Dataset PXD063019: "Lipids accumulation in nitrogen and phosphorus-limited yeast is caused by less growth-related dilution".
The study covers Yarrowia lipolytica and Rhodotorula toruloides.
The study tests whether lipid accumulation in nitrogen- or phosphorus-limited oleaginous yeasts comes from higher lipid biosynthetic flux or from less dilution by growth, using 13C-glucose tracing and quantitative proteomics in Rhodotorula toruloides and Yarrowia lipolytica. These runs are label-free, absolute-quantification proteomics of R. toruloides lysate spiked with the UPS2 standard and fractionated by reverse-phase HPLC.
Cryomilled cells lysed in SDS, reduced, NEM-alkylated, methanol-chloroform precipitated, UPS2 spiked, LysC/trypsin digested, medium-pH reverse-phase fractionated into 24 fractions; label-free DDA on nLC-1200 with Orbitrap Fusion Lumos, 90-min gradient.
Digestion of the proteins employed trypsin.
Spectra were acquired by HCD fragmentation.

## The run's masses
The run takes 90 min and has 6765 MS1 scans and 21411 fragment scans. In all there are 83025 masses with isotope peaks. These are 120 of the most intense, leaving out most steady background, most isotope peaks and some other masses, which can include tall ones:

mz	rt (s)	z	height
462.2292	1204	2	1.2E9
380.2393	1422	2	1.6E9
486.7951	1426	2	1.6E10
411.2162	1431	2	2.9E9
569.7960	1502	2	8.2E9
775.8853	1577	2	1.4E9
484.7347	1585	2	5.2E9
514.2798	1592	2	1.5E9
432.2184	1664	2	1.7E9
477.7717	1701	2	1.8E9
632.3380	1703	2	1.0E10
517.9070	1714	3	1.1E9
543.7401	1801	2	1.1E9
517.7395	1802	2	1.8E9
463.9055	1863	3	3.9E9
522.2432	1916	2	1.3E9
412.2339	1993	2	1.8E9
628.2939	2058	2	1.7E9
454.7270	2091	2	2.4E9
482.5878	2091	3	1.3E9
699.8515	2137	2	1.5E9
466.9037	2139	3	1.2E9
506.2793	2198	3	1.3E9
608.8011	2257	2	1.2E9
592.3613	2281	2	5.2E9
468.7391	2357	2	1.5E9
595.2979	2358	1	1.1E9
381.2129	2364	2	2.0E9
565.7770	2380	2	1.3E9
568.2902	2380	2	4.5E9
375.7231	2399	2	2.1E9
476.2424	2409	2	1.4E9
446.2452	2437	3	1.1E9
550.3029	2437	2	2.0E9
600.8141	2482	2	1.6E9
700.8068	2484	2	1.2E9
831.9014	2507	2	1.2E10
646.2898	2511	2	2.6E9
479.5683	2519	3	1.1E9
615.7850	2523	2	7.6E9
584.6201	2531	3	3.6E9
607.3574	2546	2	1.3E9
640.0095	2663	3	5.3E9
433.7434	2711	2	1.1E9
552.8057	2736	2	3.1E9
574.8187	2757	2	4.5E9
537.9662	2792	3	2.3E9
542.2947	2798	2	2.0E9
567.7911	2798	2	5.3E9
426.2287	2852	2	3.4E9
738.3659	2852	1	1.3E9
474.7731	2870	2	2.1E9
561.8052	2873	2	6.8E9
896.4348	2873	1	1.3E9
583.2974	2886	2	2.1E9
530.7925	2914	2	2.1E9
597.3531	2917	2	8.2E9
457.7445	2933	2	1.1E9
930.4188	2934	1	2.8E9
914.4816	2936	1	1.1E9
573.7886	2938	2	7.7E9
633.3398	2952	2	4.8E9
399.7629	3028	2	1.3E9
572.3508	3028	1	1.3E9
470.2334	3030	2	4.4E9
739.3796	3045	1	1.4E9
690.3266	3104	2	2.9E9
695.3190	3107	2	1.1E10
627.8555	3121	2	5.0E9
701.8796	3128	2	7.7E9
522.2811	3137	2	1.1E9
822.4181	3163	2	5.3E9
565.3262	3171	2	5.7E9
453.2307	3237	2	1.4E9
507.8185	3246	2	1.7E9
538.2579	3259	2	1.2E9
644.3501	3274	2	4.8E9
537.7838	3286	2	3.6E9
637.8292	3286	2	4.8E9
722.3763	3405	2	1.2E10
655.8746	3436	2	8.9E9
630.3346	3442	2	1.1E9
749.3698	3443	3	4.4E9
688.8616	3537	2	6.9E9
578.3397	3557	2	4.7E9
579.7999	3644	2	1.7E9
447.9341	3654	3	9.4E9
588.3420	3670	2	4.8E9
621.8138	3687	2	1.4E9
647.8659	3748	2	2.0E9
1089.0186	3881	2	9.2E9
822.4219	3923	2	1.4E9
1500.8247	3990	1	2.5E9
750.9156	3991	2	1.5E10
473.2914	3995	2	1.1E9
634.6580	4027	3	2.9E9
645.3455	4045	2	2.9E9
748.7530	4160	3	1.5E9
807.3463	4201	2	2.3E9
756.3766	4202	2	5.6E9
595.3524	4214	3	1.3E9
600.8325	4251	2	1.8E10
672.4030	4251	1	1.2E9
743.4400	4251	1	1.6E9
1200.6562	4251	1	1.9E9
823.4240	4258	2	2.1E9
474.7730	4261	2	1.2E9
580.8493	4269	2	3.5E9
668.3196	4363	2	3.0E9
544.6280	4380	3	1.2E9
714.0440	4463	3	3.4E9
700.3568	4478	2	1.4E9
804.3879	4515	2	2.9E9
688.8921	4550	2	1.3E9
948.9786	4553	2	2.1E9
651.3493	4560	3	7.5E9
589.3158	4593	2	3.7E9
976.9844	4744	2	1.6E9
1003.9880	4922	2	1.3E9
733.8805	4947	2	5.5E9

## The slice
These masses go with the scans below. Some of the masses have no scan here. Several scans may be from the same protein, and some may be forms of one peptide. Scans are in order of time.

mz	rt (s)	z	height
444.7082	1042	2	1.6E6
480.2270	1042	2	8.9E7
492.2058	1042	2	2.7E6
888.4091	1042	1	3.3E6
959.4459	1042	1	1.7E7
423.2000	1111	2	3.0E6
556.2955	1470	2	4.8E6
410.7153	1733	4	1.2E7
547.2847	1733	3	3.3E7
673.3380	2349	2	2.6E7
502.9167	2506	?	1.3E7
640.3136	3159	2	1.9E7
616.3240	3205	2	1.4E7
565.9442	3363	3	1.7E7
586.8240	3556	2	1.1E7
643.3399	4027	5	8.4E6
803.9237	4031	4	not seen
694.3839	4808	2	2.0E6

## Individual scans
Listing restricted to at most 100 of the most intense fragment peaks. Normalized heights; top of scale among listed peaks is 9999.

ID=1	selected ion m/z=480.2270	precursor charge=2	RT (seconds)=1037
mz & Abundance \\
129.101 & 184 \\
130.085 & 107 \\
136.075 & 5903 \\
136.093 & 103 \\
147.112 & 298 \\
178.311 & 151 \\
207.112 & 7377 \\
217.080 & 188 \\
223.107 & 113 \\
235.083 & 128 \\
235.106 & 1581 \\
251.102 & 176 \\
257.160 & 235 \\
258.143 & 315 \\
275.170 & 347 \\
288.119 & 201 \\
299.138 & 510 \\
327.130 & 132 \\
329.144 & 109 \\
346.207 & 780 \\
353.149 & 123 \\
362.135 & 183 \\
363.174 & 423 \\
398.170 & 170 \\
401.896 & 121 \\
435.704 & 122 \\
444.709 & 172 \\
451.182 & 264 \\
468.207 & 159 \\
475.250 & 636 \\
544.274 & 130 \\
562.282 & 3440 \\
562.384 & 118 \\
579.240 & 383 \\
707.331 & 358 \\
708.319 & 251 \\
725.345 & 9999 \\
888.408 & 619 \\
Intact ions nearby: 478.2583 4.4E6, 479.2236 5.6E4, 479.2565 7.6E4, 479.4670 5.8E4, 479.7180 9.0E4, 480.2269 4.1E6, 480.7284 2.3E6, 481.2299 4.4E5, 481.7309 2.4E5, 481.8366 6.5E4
First choice: AYYSEAQK [99%]
Protein: Aspartate-semialdehyde dehydrogenase (FGENESH: predicted gene_12.232, A0A0K3CSP2)
Labelled peaks:
y6 725.345
a2 207.112
immonium Y 136.075
y5 562.282
b2 235.106
y3 346.207
y4 475.250
y7 888.408
internal-YY-CO 299.138
y6²⁺ 363.174
y6-H2O 707.331
y2 275.170
y2-NH3 258.143
y1 147.112
internal-YSEA 451.182
y6-NH3 708.319
y2-H2O 257.160
internal-SEA 288.119
internal-SE 217.080
y1-H2O 129.101
internal-YS 251.102
y7²⁺ 444.709
b3 398.170
internal-YY 327.130
y5-H2O 544.274
y7-H2O²⁺ 435.704
internal-YS-CO 223.107
internal-EAQ 329.144
y1-NH3 130.085

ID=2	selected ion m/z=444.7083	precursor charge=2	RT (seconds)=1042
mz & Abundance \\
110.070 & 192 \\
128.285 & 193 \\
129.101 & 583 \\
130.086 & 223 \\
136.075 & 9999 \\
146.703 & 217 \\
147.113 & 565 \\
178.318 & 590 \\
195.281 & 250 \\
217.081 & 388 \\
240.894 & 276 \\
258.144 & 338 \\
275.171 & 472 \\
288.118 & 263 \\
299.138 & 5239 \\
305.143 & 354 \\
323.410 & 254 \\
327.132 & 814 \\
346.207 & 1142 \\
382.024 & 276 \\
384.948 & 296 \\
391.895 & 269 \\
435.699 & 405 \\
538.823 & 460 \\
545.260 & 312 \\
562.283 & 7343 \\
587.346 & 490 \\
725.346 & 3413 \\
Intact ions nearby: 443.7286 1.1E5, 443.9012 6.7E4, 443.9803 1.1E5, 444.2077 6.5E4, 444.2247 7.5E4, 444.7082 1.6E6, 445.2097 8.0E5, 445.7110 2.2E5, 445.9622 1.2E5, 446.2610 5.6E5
Compared with scan 1, the neutral mass is about 71.04 Da lighter. The two peak together, so the shorter may have broken off the longer in the ion source. Recurring here: scan 1's y1, y2, y3, y5 and y6. Shifted by that mass: scan 1's b3 to 327.132 (b2 here).
First choice: YYSEAQK [99%]
Protein: Aspartate-semialdehyde dehydrogenase (FGENESH: predicted gene_12.232, A0A0K3CSP2)
Labelled peaks:
immonium Y 136.075
y5 562.283
a2 299.138
y6 725.346
y3 346.207
b2 327.132
y1-H2O 129.101
y1 147.113
y2 275.171
p-H2O²⁺ 435.699
internal-SE 217.081
y2-NH3 258.144
y5-NH3 545.260
internal-SEA 288.118
y1-NH3 130.086

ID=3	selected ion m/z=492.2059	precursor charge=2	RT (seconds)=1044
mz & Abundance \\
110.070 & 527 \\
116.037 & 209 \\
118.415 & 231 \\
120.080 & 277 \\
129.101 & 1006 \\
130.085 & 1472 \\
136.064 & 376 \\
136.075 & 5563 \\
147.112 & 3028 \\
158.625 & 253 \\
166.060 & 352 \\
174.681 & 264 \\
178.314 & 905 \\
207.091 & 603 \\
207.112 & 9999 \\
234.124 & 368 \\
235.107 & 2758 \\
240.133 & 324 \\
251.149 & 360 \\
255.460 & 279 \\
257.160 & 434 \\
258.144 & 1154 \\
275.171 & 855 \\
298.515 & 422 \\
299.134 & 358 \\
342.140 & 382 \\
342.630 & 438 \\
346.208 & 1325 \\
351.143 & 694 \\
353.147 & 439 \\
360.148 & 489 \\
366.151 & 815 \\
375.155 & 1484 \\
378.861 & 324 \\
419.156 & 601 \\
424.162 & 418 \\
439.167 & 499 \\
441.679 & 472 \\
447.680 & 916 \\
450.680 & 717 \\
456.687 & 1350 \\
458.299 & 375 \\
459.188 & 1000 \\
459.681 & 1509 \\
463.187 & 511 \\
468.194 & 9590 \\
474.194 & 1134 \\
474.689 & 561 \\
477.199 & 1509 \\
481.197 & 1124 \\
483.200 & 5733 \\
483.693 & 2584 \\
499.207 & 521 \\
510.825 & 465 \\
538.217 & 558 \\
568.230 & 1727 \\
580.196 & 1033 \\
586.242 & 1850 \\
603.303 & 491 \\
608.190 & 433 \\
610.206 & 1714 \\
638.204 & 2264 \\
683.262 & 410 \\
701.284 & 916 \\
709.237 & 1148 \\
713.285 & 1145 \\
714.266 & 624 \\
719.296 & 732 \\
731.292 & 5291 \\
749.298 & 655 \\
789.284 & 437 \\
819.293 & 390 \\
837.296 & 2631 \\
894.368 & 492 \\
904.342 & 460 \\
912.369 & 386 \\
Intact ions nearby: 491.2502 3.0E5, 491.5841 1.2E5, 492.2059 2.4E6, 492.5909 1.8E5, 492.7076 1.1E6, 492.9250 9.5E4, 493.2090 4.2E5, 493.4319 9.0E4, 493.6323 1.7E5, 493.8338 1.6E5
Compared with scan 1, this peptide measures about 23.96 Da heavier. Recurring here: that scan's b2, y1, y2 and y3. Shifted by that mass, divided by the ion's charge: that scan's y4 to 499.207, y5 to 586.242, y6 to 749.298, y6²⁺ to 375.155, y7 to 912.369.
First choice: AYYSEAQK, carrying an aluminium ion in place of three protons (+23.958 Da) at an undetermined site [90%]
Protein: Aspartate-semialdehyde dehydrogenase (FGENESH: predicted gene_12.232, A0A0K3CSP2)
Labelled peaks:
a2 207.112
p-H2O²⁺ 483.200
immonium Y 136.075
y6-H2O 731.292
y1 147.112
b2 235.107
b7 837.296
p-NH3²⁺ 483.693
b5 638.204
y5 586.242
y5-H2O 568.230
a5 610.206
y6²⁺ 375.155
y1-NH3 130.085
y7²⁺ 456.687
y3 346.208
y2-NH3 258.144
b6 709.237
y4-H2O 481.197
y1-H2O 129.101
y7-H2O²⁺ 447.680
y2 275.171
y6-H2O²⁺ 366.151
y6 749.298
y4 499.207
y2-H2O 257.160
b7-H2O 819.293
y7 912.369

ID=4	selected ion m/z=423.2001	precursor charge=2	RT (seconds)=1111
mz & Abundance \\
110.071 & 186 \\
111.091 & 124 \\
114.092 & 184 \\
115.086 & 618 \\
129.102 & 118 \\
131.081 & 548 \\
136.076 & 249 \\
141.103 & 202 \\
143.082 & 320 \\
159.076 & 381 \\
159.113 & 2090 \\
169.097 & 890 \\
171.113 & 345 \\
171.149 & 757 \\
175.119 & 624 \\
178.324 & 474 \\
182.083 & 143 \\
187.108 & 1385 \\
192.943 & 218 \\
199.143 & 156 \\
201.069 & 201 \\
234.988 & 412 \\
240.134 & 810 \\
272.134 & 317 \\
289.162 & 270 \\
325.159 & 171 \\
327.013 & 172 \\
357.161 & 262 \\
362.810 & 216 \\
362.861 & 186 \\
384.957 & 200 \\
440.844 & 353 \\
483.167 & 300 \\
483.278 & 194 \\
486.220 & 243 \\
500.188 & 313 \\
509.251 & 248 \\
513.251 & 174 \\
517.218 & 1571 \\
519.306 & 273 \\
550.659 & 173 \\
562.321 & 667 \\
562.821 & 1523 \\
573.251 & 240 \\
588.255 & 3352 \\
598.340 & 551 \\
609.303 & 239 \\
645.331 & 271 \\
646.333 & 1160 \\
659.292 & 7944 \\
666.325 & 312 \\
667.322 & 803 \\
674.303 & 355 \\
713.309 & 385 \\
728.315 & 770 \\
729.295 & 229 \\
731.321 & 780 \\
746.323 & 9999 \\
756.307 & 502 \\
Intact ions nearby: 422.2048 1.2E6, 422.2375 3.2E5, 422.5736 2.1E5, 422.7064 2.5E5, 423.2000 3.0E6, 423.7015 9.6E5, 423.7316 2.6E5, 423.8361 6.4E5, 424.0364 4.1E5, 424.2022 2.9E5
First choice: VSAAC(nem)NR [99%]
Protein: Aspartate-semialdehyde dehydrogenase (FGENESH: predicted gene_12.232, A0A0K3CSP2)
Labelled peaks:
y6 746.323
y5 659.292
y4 588.255
a2 159.113
y3 517.218
b2 187.108
b2-H2O 169.097
b3-H2O 240.134
y6-H2O 728.315
y1 175.119
internal-AA-CO 115.086
internal-SA-CO 131.081
internal-SA 159.076
internal-AA 143.082
y2-NH3 272.134
y3-NH3 500.188
y2 289.162
y6-NH3 729.295

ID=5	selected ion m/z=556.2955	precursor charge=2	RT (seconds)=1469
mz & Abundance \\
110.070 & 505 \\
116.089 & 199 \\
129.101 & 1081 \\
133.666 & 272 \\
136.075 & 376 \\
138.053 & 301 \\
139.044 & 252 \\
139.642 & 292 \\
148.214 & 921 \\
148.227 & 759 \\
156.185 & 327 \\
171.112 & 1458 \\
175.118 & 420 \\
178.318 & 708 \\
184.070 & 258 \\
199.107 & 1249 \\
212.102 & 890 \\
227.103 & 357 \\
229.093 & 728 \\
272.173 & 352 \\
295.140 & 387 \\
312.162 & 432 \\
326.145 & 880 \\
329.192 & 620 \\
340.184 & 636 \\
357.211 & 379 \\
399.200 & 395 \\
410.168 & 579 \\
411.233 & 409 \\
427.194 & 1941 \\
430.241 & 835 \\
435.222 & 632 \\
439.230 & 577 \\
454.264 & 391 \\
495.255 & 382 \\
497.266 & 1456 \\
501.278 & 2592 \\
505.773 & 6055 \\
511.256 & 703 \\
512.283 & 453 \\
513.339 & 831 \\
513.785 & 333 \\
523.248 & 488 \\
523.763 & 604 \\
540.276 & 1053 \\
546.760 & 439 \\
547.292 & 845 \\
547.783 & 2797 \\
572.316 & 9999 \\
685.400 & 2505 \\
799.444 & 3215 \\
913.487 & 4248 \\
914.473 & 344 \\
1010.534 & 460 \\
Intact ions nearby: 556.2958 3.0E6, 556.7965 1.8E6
First choice: TPNNIAATGPR [99%]
Protein: FGENESH: predicted gene_6.509 protein (FGENESH: predicted gene_6.509, A0A0K3CKI8)
Labelled peaks:
y6 572.316
y10²⁺ 505.773
y9 913.487
y8 799.444
p-NH3²⁺ 547.783
y5 501.278
y7 685.400
b4 427.194
a2 171.112
b2 199.107
b5 540.276
internal-PN 212.102
internal-PNN 326.145
p-H2O²⁺ 547.292
y4 430.241
internal-NN 229.093
y3 329.192
b4-NH3 410.168
internal-PNNI 439.230
b5-NH3 523.248
y10 1010.534
a5 512.283
y1 175.118
a4 399.200
b3-H2O 295.140
internal-IAAT 357.211
y2 272.173

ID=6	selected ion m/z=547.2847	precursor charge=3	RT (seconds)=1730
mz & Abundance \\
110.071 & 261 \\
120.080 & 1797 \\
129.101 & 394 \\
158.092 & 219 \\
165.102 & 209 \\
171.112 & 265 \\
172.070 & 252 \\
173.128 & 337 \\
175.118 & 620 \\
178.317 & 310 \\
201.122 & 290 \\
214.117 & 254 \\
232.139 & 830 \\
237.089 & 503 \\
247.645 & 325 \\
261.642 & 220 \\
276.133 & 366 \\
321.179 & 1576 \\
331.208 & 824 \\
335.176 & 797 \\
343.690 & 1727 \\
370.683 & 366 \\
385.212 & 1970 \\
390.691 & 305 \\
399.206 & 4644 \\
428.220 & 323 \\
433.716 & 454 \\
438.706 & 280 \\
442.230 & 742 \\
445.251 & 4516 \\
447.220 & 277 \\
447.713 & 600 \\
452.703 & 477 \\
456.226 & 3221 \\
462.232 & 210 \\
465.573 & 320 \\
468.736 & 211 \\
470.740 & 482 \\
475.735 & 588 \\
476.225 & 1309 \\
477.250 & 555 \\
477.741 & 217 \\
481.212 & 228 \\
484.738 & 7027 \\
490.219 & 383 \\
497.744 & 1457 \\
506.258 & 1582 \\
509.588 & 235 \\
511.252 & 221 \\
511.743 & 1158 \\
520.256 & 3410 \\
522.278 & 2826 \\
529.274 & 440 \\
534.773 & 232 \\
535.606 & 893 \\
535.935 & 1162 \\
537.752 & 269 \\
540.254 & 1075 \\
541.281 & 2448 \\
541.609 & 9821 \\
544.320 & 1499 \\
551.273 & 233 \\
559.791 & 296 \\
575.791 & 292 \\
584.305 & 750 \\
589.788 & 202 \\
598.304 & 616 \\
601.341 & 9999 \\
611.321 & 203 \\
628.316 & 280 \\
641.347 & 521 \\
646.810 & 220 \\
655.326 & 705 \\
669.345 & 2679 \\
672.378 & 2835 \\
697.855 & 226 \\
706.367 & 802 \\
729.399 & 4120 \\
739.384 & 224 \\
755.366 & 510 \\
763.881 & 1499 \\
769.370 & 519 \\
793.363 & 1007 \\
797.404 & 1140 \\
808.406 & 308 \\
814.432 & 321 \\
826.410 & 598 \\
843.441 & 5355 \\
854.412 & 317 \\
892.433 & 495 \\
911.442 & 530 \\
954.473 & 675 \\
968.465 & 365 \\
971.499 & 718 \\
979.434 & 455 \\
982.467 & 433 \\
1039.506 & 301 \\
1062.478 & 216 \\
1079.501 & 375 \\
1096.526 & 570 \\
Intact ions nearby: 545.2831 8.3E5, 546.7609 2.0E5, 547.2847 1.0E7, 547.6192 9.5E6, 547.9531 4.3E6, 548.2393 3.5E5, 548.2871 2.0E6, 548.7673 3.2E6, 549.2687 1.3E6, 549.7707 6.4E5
First choice: LDRHFQNGAGVNVGR [99%]
Protein: Aspartate-semialdehyde dehydrogenase (FGENESH: predicted gene_12.232, A0A0K3CSP2)
Labelled peaks:
y6 601.341
p-NH3³⁺ 541.609
b8²⁺ 484.738
y9 843.441
b6²⁺ 399.206
y4 445.251
y8 729.399
b9²⁺ 520.256
b7²⁺ 456.226
y7 672.378
b4 522.278
b5 669.345
p-H2O³⁺ 541.281
immonium F 120.080
y5 544.320
y14²⁺ 763.881
b8-NH3²⁺ 476.225
b9-NH3²⁺ 511.743
b6 797.404
b10-NH3²⁺ 540.254
y2 232.139
y3 331.208
y13²⁺ 706.367
b5²⁺ 335.176
y10 971.499
b12²⁺ 655.326
y10-NH3 954.473
y1 175.118
b11²⁺ 598.304
b7-NH3²⁺ 447.713
y9-NH3 826.410
b8-H2O²⁺ 475.735
b10 1096.526
b7 911.442
a5 641.347
y14-NH3²⁺ 755.366
b10-NH3 1079.501
internal-FQ 276.133
b8 968.465
y4-NH3 428.220
b6-NH3²⁺ 390.691
b9 1039.506
y11²⁺ 559.791
a2 201.122
y12²⁺ 628.316
b7-H2O²⁺ 447.220
immonium H 110.071
internal-VN 214.117
internal-NG 172.070
y14³⁺ 509.588
y11-NH3²⁺ 551.273
y13-NH3²⁺ 697.855
b9-H2O²⁺ 511.252
b12-NH3²⁺ 646.810
b4²⁺ 261.642
y1-NH3 158.092
y10-NH3²⁺ 477.741
b11-NH3²⁺ 589.788

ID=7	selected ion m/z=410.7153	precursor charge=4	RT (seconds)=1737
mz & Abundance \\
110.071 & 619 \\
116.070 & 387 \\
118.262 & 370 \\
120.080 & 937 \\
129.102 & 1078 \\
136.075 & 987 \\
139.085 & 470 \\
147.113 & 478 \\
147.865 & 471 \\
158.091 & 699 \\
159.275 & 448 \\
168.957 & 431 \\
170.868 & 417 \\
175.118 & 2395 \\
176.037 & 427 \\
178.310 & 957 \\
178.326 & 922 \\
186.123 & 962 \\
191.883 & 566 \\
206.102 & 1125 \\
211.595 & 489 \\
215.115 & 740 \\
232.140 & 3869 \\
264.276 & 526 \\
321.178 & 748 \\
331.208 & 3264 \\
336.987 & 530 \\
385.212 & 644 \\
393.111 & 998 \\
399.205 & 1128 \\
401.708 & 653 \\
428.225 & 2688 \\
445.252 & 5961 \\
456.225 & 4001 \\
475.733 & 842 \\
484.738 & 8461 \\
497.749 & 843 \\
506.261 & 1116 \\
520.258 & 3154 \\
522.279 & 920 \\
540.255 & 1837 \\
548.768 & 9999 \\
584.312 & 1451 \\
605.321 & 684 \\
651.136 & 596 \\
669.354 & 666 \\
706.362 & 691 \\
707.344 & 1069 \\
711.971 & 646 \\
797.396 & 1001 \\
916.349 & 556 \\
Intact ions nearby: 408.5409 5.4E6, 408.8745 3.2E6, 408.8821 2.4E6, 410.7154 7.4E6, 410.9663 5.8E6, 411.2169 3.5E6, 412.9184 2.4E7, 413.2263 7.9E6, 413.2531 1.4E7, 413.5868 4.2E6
Same neutral mass as scan 6, in a different charge state and at about the same time. Shared peaks include that scan's b7²⁺, b8²⁺, b9²⁺, y1, y2, y3, y4 and y13²⁺.
First choice: LDRHFQNGAGVNVGR [99%]
Protein: Aspartate-semialdehyde dehydrogenase (FGENESH: predicted gene_12.232, A0A0K3CSP2)
Labelled peaks:
b10²⁺ 548.768
b8²⁺ 484.738
y4 445.252
b7²⁺ 456.225
y2 232.140
y3 331.208
b9²⁺ 520.258
y4-NH3 428.225
y1 175.118
b10-NH3²⁺ 540.255
y6-NH3 584.312
b6²⁺ 399.205
b6 797.396
immonium F 120.080
b4 522.279
b8-H2O²⁺ 475.733
y2-NH3 215.115
y1-NH3 158.091
y13²⁺ 706.362
b5 669.354
b3 385.212
immonium H 110.071

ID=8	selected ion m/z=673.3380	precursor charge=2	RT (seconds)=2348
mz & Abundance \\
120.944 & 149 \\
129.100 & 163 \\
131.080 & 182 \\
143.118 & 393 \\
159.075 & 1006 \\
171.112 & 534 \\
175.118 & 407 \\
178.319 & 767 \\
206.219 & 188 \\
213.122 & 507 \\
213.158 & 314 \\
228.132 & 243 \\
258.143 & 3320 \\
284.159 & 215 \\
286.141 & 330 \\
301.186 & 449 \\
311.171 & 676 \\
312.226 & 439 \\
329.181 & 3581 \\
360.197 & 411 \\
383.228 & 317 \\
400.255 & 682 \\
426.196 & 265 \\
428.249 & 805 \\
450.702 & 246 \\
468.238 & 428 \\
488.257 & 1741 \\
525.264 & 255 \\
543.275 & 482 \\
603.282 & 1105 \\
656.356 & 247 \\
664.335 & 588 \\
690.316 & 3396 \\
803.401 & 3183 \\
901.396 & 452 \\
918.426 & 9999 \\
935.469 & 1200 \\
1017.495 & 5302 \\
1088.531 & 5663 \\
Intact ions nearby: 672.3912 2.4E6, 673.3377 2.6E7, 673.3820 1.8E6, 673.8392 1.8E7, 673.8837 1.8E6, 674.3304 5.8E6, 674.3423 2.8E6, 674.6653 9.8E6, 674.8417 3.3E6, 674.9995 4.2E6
First choice: TGVAVDLSDQGQR [99%]
Protein: FGENESH: predicted gene_6.509 protein (FGENESH: predicted gene_6.509, A0A0K3CKI8)
Labelled peaks:
y8 918.426
y10 1088.531
y9 1017.495
b4 329.181
y6 690.316
b3 258.143
y7 803.401
y4 488.257
y5 603.282
b2 159.075
b5 428.249
a5 400.255
b4-H2O 311.171
p-H2O²⁺ 664.335
internal-VA 171.112
b6 543.275
y8-NH3 901.396
a4 301.186
y3 360.197
y1 175.118
internal-VA-CO 143.118
internal-AVD 286.141
b6-H2O 525.264
b7 656.356
internal-GVA 228.132
a2 131.080

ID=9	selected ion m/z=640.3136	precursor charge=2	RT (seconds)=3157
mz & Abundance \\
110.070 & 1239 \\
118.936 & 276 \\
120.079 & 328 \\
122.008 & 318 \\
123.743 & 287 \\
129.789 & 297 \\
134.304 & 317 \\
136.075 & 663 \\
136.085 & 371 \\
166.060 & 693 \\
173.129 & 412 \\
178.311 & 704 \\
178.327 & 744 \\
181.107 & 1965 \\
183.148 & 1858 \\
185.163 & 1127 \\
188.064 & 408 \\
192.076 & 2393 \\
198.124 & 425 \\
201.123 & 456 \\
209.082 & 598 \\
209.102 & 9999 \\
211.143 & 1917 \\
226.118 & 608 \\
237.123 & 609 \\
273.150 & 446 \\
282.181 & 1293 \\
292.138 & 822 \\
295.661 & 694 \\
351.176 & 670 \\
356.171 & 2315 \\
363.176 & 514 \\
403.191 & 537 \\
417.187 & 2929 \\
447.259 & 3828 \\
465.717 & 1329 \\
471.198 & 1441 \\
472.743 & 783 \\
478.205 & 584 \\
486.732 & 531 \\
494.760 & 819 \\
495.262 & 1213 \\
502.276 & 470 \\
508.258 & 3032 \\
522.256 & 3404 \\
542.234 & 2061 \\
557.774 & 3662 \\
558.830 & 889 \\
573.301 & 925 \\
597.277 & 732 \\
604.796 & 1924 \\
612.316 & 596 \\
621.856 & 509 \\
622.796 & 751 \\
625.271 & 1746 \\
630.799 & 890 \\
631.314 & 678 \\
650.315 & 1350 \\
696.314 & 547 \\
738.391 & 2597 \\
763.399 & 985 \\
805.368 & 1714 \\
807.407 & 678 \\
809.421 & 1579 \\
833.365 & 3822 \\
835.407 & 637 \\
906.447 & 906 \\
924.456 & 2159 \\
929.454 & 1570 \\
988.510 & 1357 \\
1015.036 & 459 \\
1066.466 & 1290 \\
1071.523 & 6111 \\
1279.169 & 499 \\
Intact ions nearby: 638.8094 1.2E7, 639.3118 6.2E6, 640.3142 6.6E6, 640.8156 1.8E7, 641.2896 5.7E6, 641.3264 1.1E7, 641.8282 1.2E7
First choice: AHFDAPGHPIAF [99%]
Protein: Uncharacterized protein (FGENESH: predicted gene_6.189, A0A0K3CJQ9)
Labelled peaks:
b2 209.102
y10 1071.523
y4 447.259
b8 833.365
b11²⁺ 557.774
b10²⁺ 522.256
b8²⁺ 417.187
y7 738.391
b3 356.171
y9 924.456
b5 542.234
a2 181.107
y11²⁺ 604.796
internal-PI 211.143
internal-PI-CO 183.148
a8 805.368
y8 809.421
b4 471.198
b9²⁺ 465.717
internal-PIA 282.181
immonium H 110.070
y9-H2O 906.447
internal-PGH 292.138
p-H2O²⁺ 631.314
y2 237.123
internal-APG 226.118
b7 696.314
internal-APGH 363.176
internal-PGHPI 502.276
immonium F 120.079

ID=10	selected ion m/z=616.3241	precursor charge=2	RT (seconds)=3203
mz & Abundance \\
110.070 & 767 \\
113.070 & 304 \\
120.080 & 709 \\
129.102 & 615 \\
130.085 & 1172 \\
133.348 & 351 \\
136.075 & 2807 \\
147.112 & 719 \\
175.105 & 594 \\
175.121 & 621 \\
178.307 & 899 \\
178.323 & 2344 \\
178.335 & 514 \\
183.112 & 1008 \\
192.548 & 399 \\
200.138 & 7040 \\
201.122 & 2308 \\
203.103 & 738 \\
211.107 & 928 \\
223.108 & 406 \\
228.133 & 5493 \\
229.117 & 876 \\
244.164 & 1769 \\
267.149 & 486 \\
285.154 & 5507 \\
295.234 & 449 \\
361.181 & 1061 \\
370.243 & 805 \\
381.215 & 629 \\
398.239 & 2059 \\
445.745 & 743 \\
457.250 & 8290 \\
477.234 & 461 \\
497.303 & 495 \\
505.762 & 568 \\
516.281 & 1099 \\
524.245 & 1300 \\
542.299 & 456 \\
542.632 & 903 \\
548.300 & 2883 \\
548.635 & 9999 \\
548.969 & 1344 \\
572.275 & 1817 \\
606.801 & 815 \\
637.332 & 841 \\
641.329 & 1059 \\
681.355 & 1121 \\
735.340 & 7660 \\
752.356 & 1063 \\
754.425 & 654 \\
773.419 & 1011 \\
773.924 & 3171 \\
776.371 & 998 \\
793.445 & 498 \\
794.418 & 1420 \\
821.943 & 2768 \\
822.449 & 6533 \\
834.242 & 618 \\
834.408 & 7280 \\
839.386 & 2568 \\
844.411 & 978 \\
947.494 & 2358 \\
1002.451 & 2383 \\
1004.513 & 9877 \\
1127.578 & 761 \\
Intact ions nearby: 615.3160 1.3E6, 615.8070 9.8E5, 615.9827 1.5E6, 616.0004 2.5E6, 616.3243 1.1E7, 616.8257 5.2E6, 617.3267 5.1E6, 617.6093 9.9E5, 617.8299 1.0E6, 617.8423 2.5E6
First choice: NLGLVYDPNAR [99%]
Protein: FGENESH: predicted gene_13.20 protein (FGENESH: predicted gene_13.20, A0A0K3CL14)
Labelled peaks:
y9 1004.513
y4 457.250
y6 735.340
y7 834.408
a2 200.138
b3 285.154
b2 228.133
immonium Y 136.075
y8 947.494
b4 398.239
y5 572.275
b2-NH3 211.107
a4 370.243
b4-NH3 381.215
y1 175.121
b5 497.303
b3-H2O 267.149

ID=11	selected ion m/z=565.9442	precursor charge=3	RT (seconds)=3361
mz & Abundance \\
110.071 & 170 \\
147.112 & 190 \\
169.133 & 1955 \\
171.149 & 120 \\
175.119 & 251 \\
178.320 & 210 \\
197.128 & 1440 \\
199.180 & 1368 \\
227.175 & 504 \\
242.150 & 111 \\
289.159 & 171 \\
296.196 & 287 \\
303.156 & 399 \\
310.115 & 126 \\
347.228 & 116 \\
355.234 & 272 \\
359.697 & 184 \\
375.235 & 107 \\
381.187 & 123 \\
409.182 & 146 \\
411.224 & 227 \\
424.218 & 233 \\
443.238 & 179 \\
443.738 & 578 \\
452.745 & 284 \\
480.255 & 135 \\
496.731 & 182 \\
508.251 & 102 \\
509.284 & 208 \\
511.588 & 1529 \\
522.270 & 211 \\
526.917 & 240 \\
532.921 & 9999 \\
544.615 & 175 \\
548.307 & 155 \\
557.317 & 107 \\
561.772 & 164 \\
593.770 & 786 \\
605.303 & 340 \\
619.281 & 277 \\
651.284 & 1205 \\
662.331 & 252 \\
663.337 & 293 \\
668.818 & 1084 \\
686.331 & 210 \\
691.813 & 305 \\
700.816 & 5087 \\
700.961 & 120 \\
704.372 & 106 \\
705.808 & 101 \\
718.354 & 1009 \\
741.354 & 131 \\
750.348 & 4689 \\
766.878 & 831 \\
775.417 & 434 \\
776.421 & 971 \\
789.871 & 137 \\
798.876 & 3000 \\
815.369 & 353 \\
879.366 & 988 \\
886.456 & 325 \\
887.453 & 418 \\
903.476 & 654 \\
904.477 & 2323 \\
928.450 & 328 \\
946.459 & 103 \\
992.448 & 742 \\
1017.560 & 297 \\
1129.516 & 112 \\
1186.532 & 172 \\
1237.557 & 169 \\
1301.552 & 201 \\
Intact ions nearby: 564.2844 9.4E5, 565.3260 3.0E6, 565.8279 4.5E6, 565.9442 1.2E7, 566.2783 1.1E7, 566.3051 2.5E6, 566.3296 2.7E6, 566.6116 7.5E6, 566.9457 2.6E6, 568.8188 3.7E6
First choice: VPVVDGHLEC(nem)M(ox)SIR [99%]
Protein: Aspartate-semialdehyde dehydrogenase (FGENESH: predicted gene_12.232, A0A0K3CSP2)
Labelled peaks:
y13³⁺ 532.921
y11²⁺ 700.816
y12²⁺ 750.348
y13²⁺ 798.876
a2 169.133
b2 197.128
y10²⁺ 651.284
y11-CH4SO²⁺ 668.818
y12-CH4SO²⁺ 718.354
y6 879.366
y13-CH4SO²⁺ 766.878
y9²⁺ 593.770
y7 992.448
y6-CH4SO 815.369
internal-PVVDGH 605.303
y7-CH4SO 928.450
y11-H2O²⁺ 691.813
b3 296.196
y10-CH4SO²⁺ 619.281
y1 175.119
internal-PVVD 411.224
y4 522.270
y5-CH4SO 686.331
y10 1301.552
y7²⁺ 496.731
p-CH4SO³⁺ 544.615
y9 1186.532
immonium H 110.071
y10-CH4SO 1237.557
y9-CH4SO²⁺ 561.772
internal-VDGH 409.182
y13-H2O²⁺ 789.871
internal-DGH 310.115
y8 1129.516
y3 375.235
b7 704.372
Probably mixed in: IIQLDEASIK, charge 2, m/z 565.33; its peaks: y1 147.112, b2 227.175, y3 347.228, b3 355.234, y6 662.331, y7 775.417, y8 903.476

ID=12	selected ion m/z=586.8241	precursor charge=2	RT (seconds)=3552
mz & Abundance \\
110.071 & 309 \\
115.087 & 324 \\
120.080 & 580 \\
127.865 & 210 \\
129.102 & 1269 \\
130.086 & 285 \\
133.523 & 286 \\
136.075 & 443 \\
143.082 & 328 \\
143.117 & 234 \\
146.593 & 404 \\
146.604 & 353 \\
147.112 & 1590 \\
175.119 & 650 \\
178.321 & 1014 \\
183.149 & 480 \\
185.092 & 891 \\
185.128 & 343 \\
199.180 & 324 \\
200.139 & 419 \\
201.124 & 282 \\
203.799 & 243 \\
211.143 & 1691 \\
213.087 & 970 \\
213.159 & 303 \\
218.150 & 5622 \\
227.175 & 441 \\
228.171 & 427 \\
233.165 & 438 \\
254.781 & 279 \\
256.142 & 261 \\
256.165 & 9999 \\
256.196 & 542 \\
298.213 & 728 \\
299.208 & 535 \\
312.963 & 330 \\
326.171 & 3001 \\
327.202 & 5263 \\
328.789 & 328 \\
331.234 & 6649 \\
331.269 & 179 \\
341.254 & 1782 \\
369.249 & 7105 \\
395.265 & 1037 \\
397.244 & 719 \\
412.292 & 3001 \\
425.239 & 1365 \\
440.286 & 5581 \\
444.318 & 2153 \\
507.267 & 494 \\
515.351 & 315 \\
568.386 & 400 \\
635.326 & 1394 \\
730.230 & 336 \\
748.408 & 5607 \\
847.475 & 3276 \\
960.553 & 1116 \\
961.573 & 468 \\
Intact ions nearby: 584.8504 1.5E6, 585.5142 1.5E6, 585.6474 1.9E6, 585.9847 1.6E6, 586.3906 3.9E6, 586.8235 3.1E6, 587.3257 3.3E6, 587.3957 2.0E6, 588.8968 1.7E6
First choice: DPLVLQQGFR [99%]
Protein: BY PROTMAP: gi|342320593|gb|EGU12533.1| Ribosome biogenesis protein tsr1 [Rhodotorula glutinis ATCC 204091] (FGENESH: predicted gene_12.9, A0A0K3CM15)
Labelled peaks:
y6 748.408
y7 847.475
b3 326.171
y5 635.326
b4 425.239
y8 960.553
b2 213.087
a2 185.092
a4 397.244
y1 175.119
immonium F 120.080
y4 507.267

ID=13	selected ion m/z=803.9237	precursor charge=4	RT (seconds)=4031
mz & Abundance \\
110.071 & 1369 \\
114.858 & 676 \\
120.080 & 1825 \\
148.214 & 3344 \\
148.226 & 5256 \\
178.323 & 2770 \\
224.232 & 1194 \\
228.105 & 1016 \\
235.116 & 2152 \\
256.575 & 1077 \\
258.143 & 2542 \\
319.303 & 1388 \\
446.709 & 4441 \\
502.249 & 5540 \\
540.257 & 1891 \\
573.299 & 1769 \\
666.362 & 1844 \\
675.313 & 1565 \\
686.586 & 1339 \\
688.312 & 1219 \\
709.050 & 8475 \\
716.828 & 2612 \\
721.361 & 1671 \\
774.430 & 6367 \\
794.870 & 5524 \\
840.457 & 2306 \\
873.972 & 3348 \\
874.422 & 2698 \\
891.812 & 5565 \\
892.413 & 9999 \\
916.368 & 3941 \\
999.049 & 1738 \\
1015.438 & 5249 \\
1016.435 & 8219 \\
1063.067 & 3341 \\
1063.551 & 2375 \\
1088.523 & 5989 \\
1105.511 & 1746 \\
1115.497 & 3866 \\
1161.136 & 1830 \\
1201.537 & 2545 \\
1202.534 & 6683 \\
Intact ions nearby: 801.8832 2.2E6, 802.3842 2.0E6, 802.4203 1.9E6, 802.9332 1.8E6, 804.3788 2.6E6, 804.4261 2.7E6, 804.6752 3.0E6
First choice: SAFPHPGPPPLGAGRPPLHLQPVPPSFDSSR [60%]
Protein: FGENESH: predicted gene_6.509 protein (FGENESH: predicted gene_6.509, A0A0K3CKI8), if the peptide is right
Labelled peaks:
y8 892.413
b21³⁺ 709.050
b23³⁺ 774.430
y10 1088.523
y26³⁺ 891.812
y8²⁺ 446.709
b18²⁺ 873.972
b21²⁺ 1063.067
y8-H2O 874.422
y24³⁺ 840.457
internal-PH 235.116
b5 540.257
b20³⁺ 666.362
b23²⁺ 1161.136
immonium F 120.080
b20²⁺ 999.049
immonium H 110.071

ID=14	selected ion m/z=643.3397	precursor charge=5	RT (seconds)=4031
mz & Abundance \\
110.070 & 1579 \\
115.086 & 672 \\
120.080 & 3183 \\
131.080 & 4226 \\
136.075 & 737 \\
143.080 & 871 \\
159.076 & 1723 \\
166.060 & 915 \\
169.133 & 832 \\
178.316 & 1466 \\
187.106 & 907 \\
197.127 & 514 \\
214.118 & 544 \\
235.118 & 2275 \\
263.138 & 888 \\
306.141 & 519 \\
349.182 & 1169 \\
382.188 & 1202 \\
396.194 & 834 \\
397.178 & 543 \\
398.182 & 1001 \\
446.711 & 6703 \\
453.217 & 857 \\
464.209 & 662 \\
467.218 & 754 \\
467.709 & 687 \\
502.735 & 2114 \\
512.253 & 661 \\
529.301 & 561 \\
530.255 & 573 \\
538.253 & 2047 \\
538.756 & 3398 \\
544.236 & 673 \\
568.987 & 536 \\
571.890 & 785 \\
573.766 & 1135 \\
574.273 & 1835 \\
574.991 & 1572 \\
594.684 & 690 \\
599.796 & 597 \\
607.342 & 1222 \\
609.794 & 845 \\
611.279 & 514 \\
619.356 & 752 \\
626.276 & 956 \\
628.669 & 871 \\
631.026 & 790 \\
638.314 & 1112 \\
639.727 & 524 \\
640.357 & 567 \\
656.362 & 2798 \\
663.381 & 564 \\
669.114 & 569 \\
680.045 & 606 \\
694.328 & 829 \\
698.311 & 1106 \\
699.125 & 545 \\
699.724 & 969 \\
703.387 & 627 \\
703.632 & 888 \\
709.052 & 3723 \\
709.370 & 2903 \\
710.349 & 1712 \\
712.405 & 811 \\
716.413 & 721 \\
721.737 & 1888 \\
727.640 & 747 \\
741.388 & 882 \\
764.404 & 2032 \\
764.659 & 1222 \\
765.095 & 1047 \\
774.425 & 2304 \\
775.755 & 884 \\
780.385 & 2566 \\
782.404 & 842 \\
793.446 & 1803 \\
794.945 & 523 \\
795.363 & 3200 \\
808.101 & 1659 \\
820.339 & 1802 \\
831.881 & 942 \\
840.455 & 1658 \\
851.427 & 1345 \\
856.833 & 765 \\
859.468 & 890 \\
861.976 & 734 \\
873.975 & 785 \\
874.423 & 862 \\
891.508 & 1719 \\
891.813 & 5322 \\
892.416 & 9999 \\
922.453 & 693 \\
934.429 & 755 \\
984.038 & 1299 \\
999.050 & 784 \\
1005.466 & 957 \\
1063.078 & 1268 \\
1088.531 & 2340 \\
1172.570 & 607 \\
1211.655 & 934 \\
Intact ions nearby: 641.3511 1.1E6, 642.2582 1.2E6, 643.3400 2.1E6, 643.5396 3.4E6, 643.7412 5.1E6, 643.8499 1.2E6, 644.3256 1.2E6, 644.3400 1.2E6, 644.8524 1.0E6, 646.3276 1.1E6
First choice: SAFPHPGPPPLGAGRPPLHLQPVPPSFDSSR [99%]
Protein: FGENESH: predicted gene_6.509 protein (FGENESH: predicted gene_6.509, A0A0K3CKI8)
Labelled peaks:
y8 892.416
y8²⁺ 446.711
y26³⁺ 891.813
a2 131.080
b21³⁺ 709.052
y7 795.363
immonium F 120.080
y10 1088.531
b23³⁺ 774.425
internal-PH 235.118
b2 159.076
y23³⁺ 808.101
y24³⁺ 840.455
immonium H 110.070
b21²⁺ 1063.078
internal-FPH 382.188
y3 349.182
y6 698.311
y7²⁺ 398.182
y23²⁺ 1211.655
y25³⁺ 859.468
y22³⁺ 775.755
b19³⁺ 628.669
b8²⁺ 396.194
internal-PV-CO 169.133
b7 694.328
b18²⁺ 873.975
b20²⁺ 999.050
internal-PPSFD 544.236
y4 464.209
y11-H2O²⁺ 599.796
p-H2O⁵⁺ 639.727
b3 306.141
y5 611.279
internal-PV 197.127

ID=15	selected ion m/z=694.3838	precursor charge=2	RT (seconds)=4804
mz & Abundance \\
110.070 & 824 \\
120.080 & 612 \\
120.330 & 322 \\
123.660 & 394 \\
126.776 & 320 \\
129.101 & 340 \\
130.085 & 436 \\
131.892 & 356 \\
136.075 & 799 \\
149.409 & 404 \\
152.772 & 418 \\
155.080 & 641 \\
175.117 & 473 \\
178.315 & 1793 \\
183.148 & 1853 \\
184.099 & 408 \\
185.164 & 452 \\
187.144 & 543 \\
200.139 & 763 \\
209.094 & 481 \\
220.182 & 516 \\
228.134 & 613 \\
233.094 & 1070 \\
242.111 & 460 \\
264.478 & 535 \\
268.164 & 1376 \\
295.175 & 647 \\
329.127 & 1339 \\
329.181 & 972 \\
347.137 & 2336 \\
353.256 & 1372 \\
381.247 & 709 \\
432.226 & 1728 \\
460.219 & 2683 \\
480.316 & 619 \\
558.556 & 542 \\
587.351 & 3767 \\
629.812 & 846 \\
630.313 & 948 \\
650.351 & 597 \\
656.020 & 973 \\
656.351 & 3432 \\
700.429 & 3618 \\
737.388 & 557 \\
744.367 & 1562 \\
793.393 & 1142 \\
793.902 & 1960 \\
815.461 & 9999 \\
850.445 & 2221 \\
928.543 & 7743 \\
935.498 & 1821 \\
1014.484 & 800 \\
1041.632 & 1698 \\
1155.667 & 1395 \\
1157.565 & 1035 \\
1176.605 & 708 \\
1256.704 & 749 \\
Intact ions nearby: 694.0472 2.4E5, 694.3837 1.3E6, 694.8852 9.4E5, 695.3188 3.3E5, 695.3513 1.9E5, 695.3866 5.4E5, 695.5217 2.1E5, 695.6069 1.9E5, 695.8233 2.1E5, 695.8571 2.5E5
First choice: MTNLIDLPTLTR [99%]
Protein: Uncharacterized protein (FGENESH: predicted gene_12.147, A0A0K3CSG2)
Labelled peaks:
y7 815.461
y8 928.543
y5 587.351
y6 700.429
b4 460.219
b3 347.137
a4 432.226
y9 1041.632
y10 1155.667
b3-H2O 329.127
b2 233.094
internal-TNL 329.181
internal-NL-CO 200.139
y11 1256.704
internal-NL 228.134
y1 175.117

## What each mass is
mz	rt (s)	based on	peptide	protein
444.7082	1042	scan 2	YYSEAQK	Aspartate-semialdehyde dehydrogenase (A0A0K3CSP2)
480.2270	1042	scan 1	AYYSEAQK	Aspartate-semialdehyde dehydrogenase (A0A0K3CSP2)
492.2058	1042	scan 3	AYYSEAQK plus an aluminium ion in place of three protons (+23.958 Da), site not determined	Aspartate-semialdehyde dehydrogenase (A0A0K3CSP2)
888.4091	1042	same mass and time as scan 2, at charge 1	YYSEAQK	Aspartate-semialdehyde dehydrogenase (A0A0K3CSP2)
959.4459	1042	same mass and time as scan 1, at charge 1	AYYSEAQK	Aspartate-semialdehyde dehydrogenase (A0A0K3CSP2)
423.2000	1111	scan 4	VSAAC(nem)NR	Aspartate-semialdehyde dehydrogenase (A0A0K3CSP2)
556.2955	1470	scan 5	TPNNIAATGPR	FGENESH: predicted gene_6.509 protein (A0A0K3CKI8)
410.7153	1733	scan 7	LDRHFQNGAGVNVGR	Aspartate-semialdehyde dehydrogenase (A0A0K3CSP2)
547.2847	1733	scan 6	LDRHFQNGAGVNVGR	Aspartate-semialdehyde dehydrogenase (A0A0K3CSP2)
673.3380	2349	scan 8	TGVAVDLSDQGQR	FGENESH: predicted gene_6.509 protein (A0A0K3CKI8)
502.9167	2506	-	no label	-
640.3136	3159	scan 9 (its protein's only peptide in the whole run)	AHFDAPGHPIAF	Uncharacterized protein (A0A0K3CJQ9) (rests on one peptide)
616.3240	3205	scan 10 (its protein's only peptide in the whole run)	NLGLVYDPNAR	FGENESH: predicted gene_13.20 protein (A0A0K3CL14) (rests on one peptide)
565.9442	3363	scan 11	VPVVDGHLEC(nem)M(ox)SIR	Aspartate-semialdehyde dehydrogenase (A0A0K3CSP2)
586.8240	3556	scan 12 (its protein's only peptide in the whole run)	DPLVLQQGFR	BY PROTMAP: gi|342320593|gb|EGU12533.1| Ribosome biogenesis protein tsr1 [Rhodotorula glutinis ATCC 204091] (A0A0K3CM15) (rests on one peptide)
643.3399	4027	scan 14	SAFPHPGPPPLGAGRPPLHLQPVPPSFDSSR	FGENESH: predicted gene_6.509 protein (A0A0K3CKI8)
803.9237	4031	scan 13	SAFPHPGPPPLGAGRPPLHLQPVPPSFDSSR (uncertain)	FGENESH: predicted gene_6.509 protein (A0A0K3CKI8), if the peptide is right
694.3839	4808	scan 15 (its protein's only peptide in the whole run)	MTNLIDLPTLTR	Uncharacterized protein (A0A0K3CSG2) (rests on one peptide)

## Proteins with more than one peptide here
- Scans 1, 2, 3, 4, 6, 7 and 11: 5 peptides of Aspartate-semialdehyde dehydrogenase (FGENESH: predicted gene_12.232, A0A0K3CSP2). These scans cover residues 241-261, 279-286 and 310-324 of its 363 residues.
- Scans 5, 8 and 14: 3 peptides of FGENESH: predicted gene_6.509 protein (FGENESH: predicted gene_6.509, A0A0K3CKI8). These scans cover residues 796-826, 1167-1179 and 1354-1364 of its 1557 residues. Scan 13 may belong here too.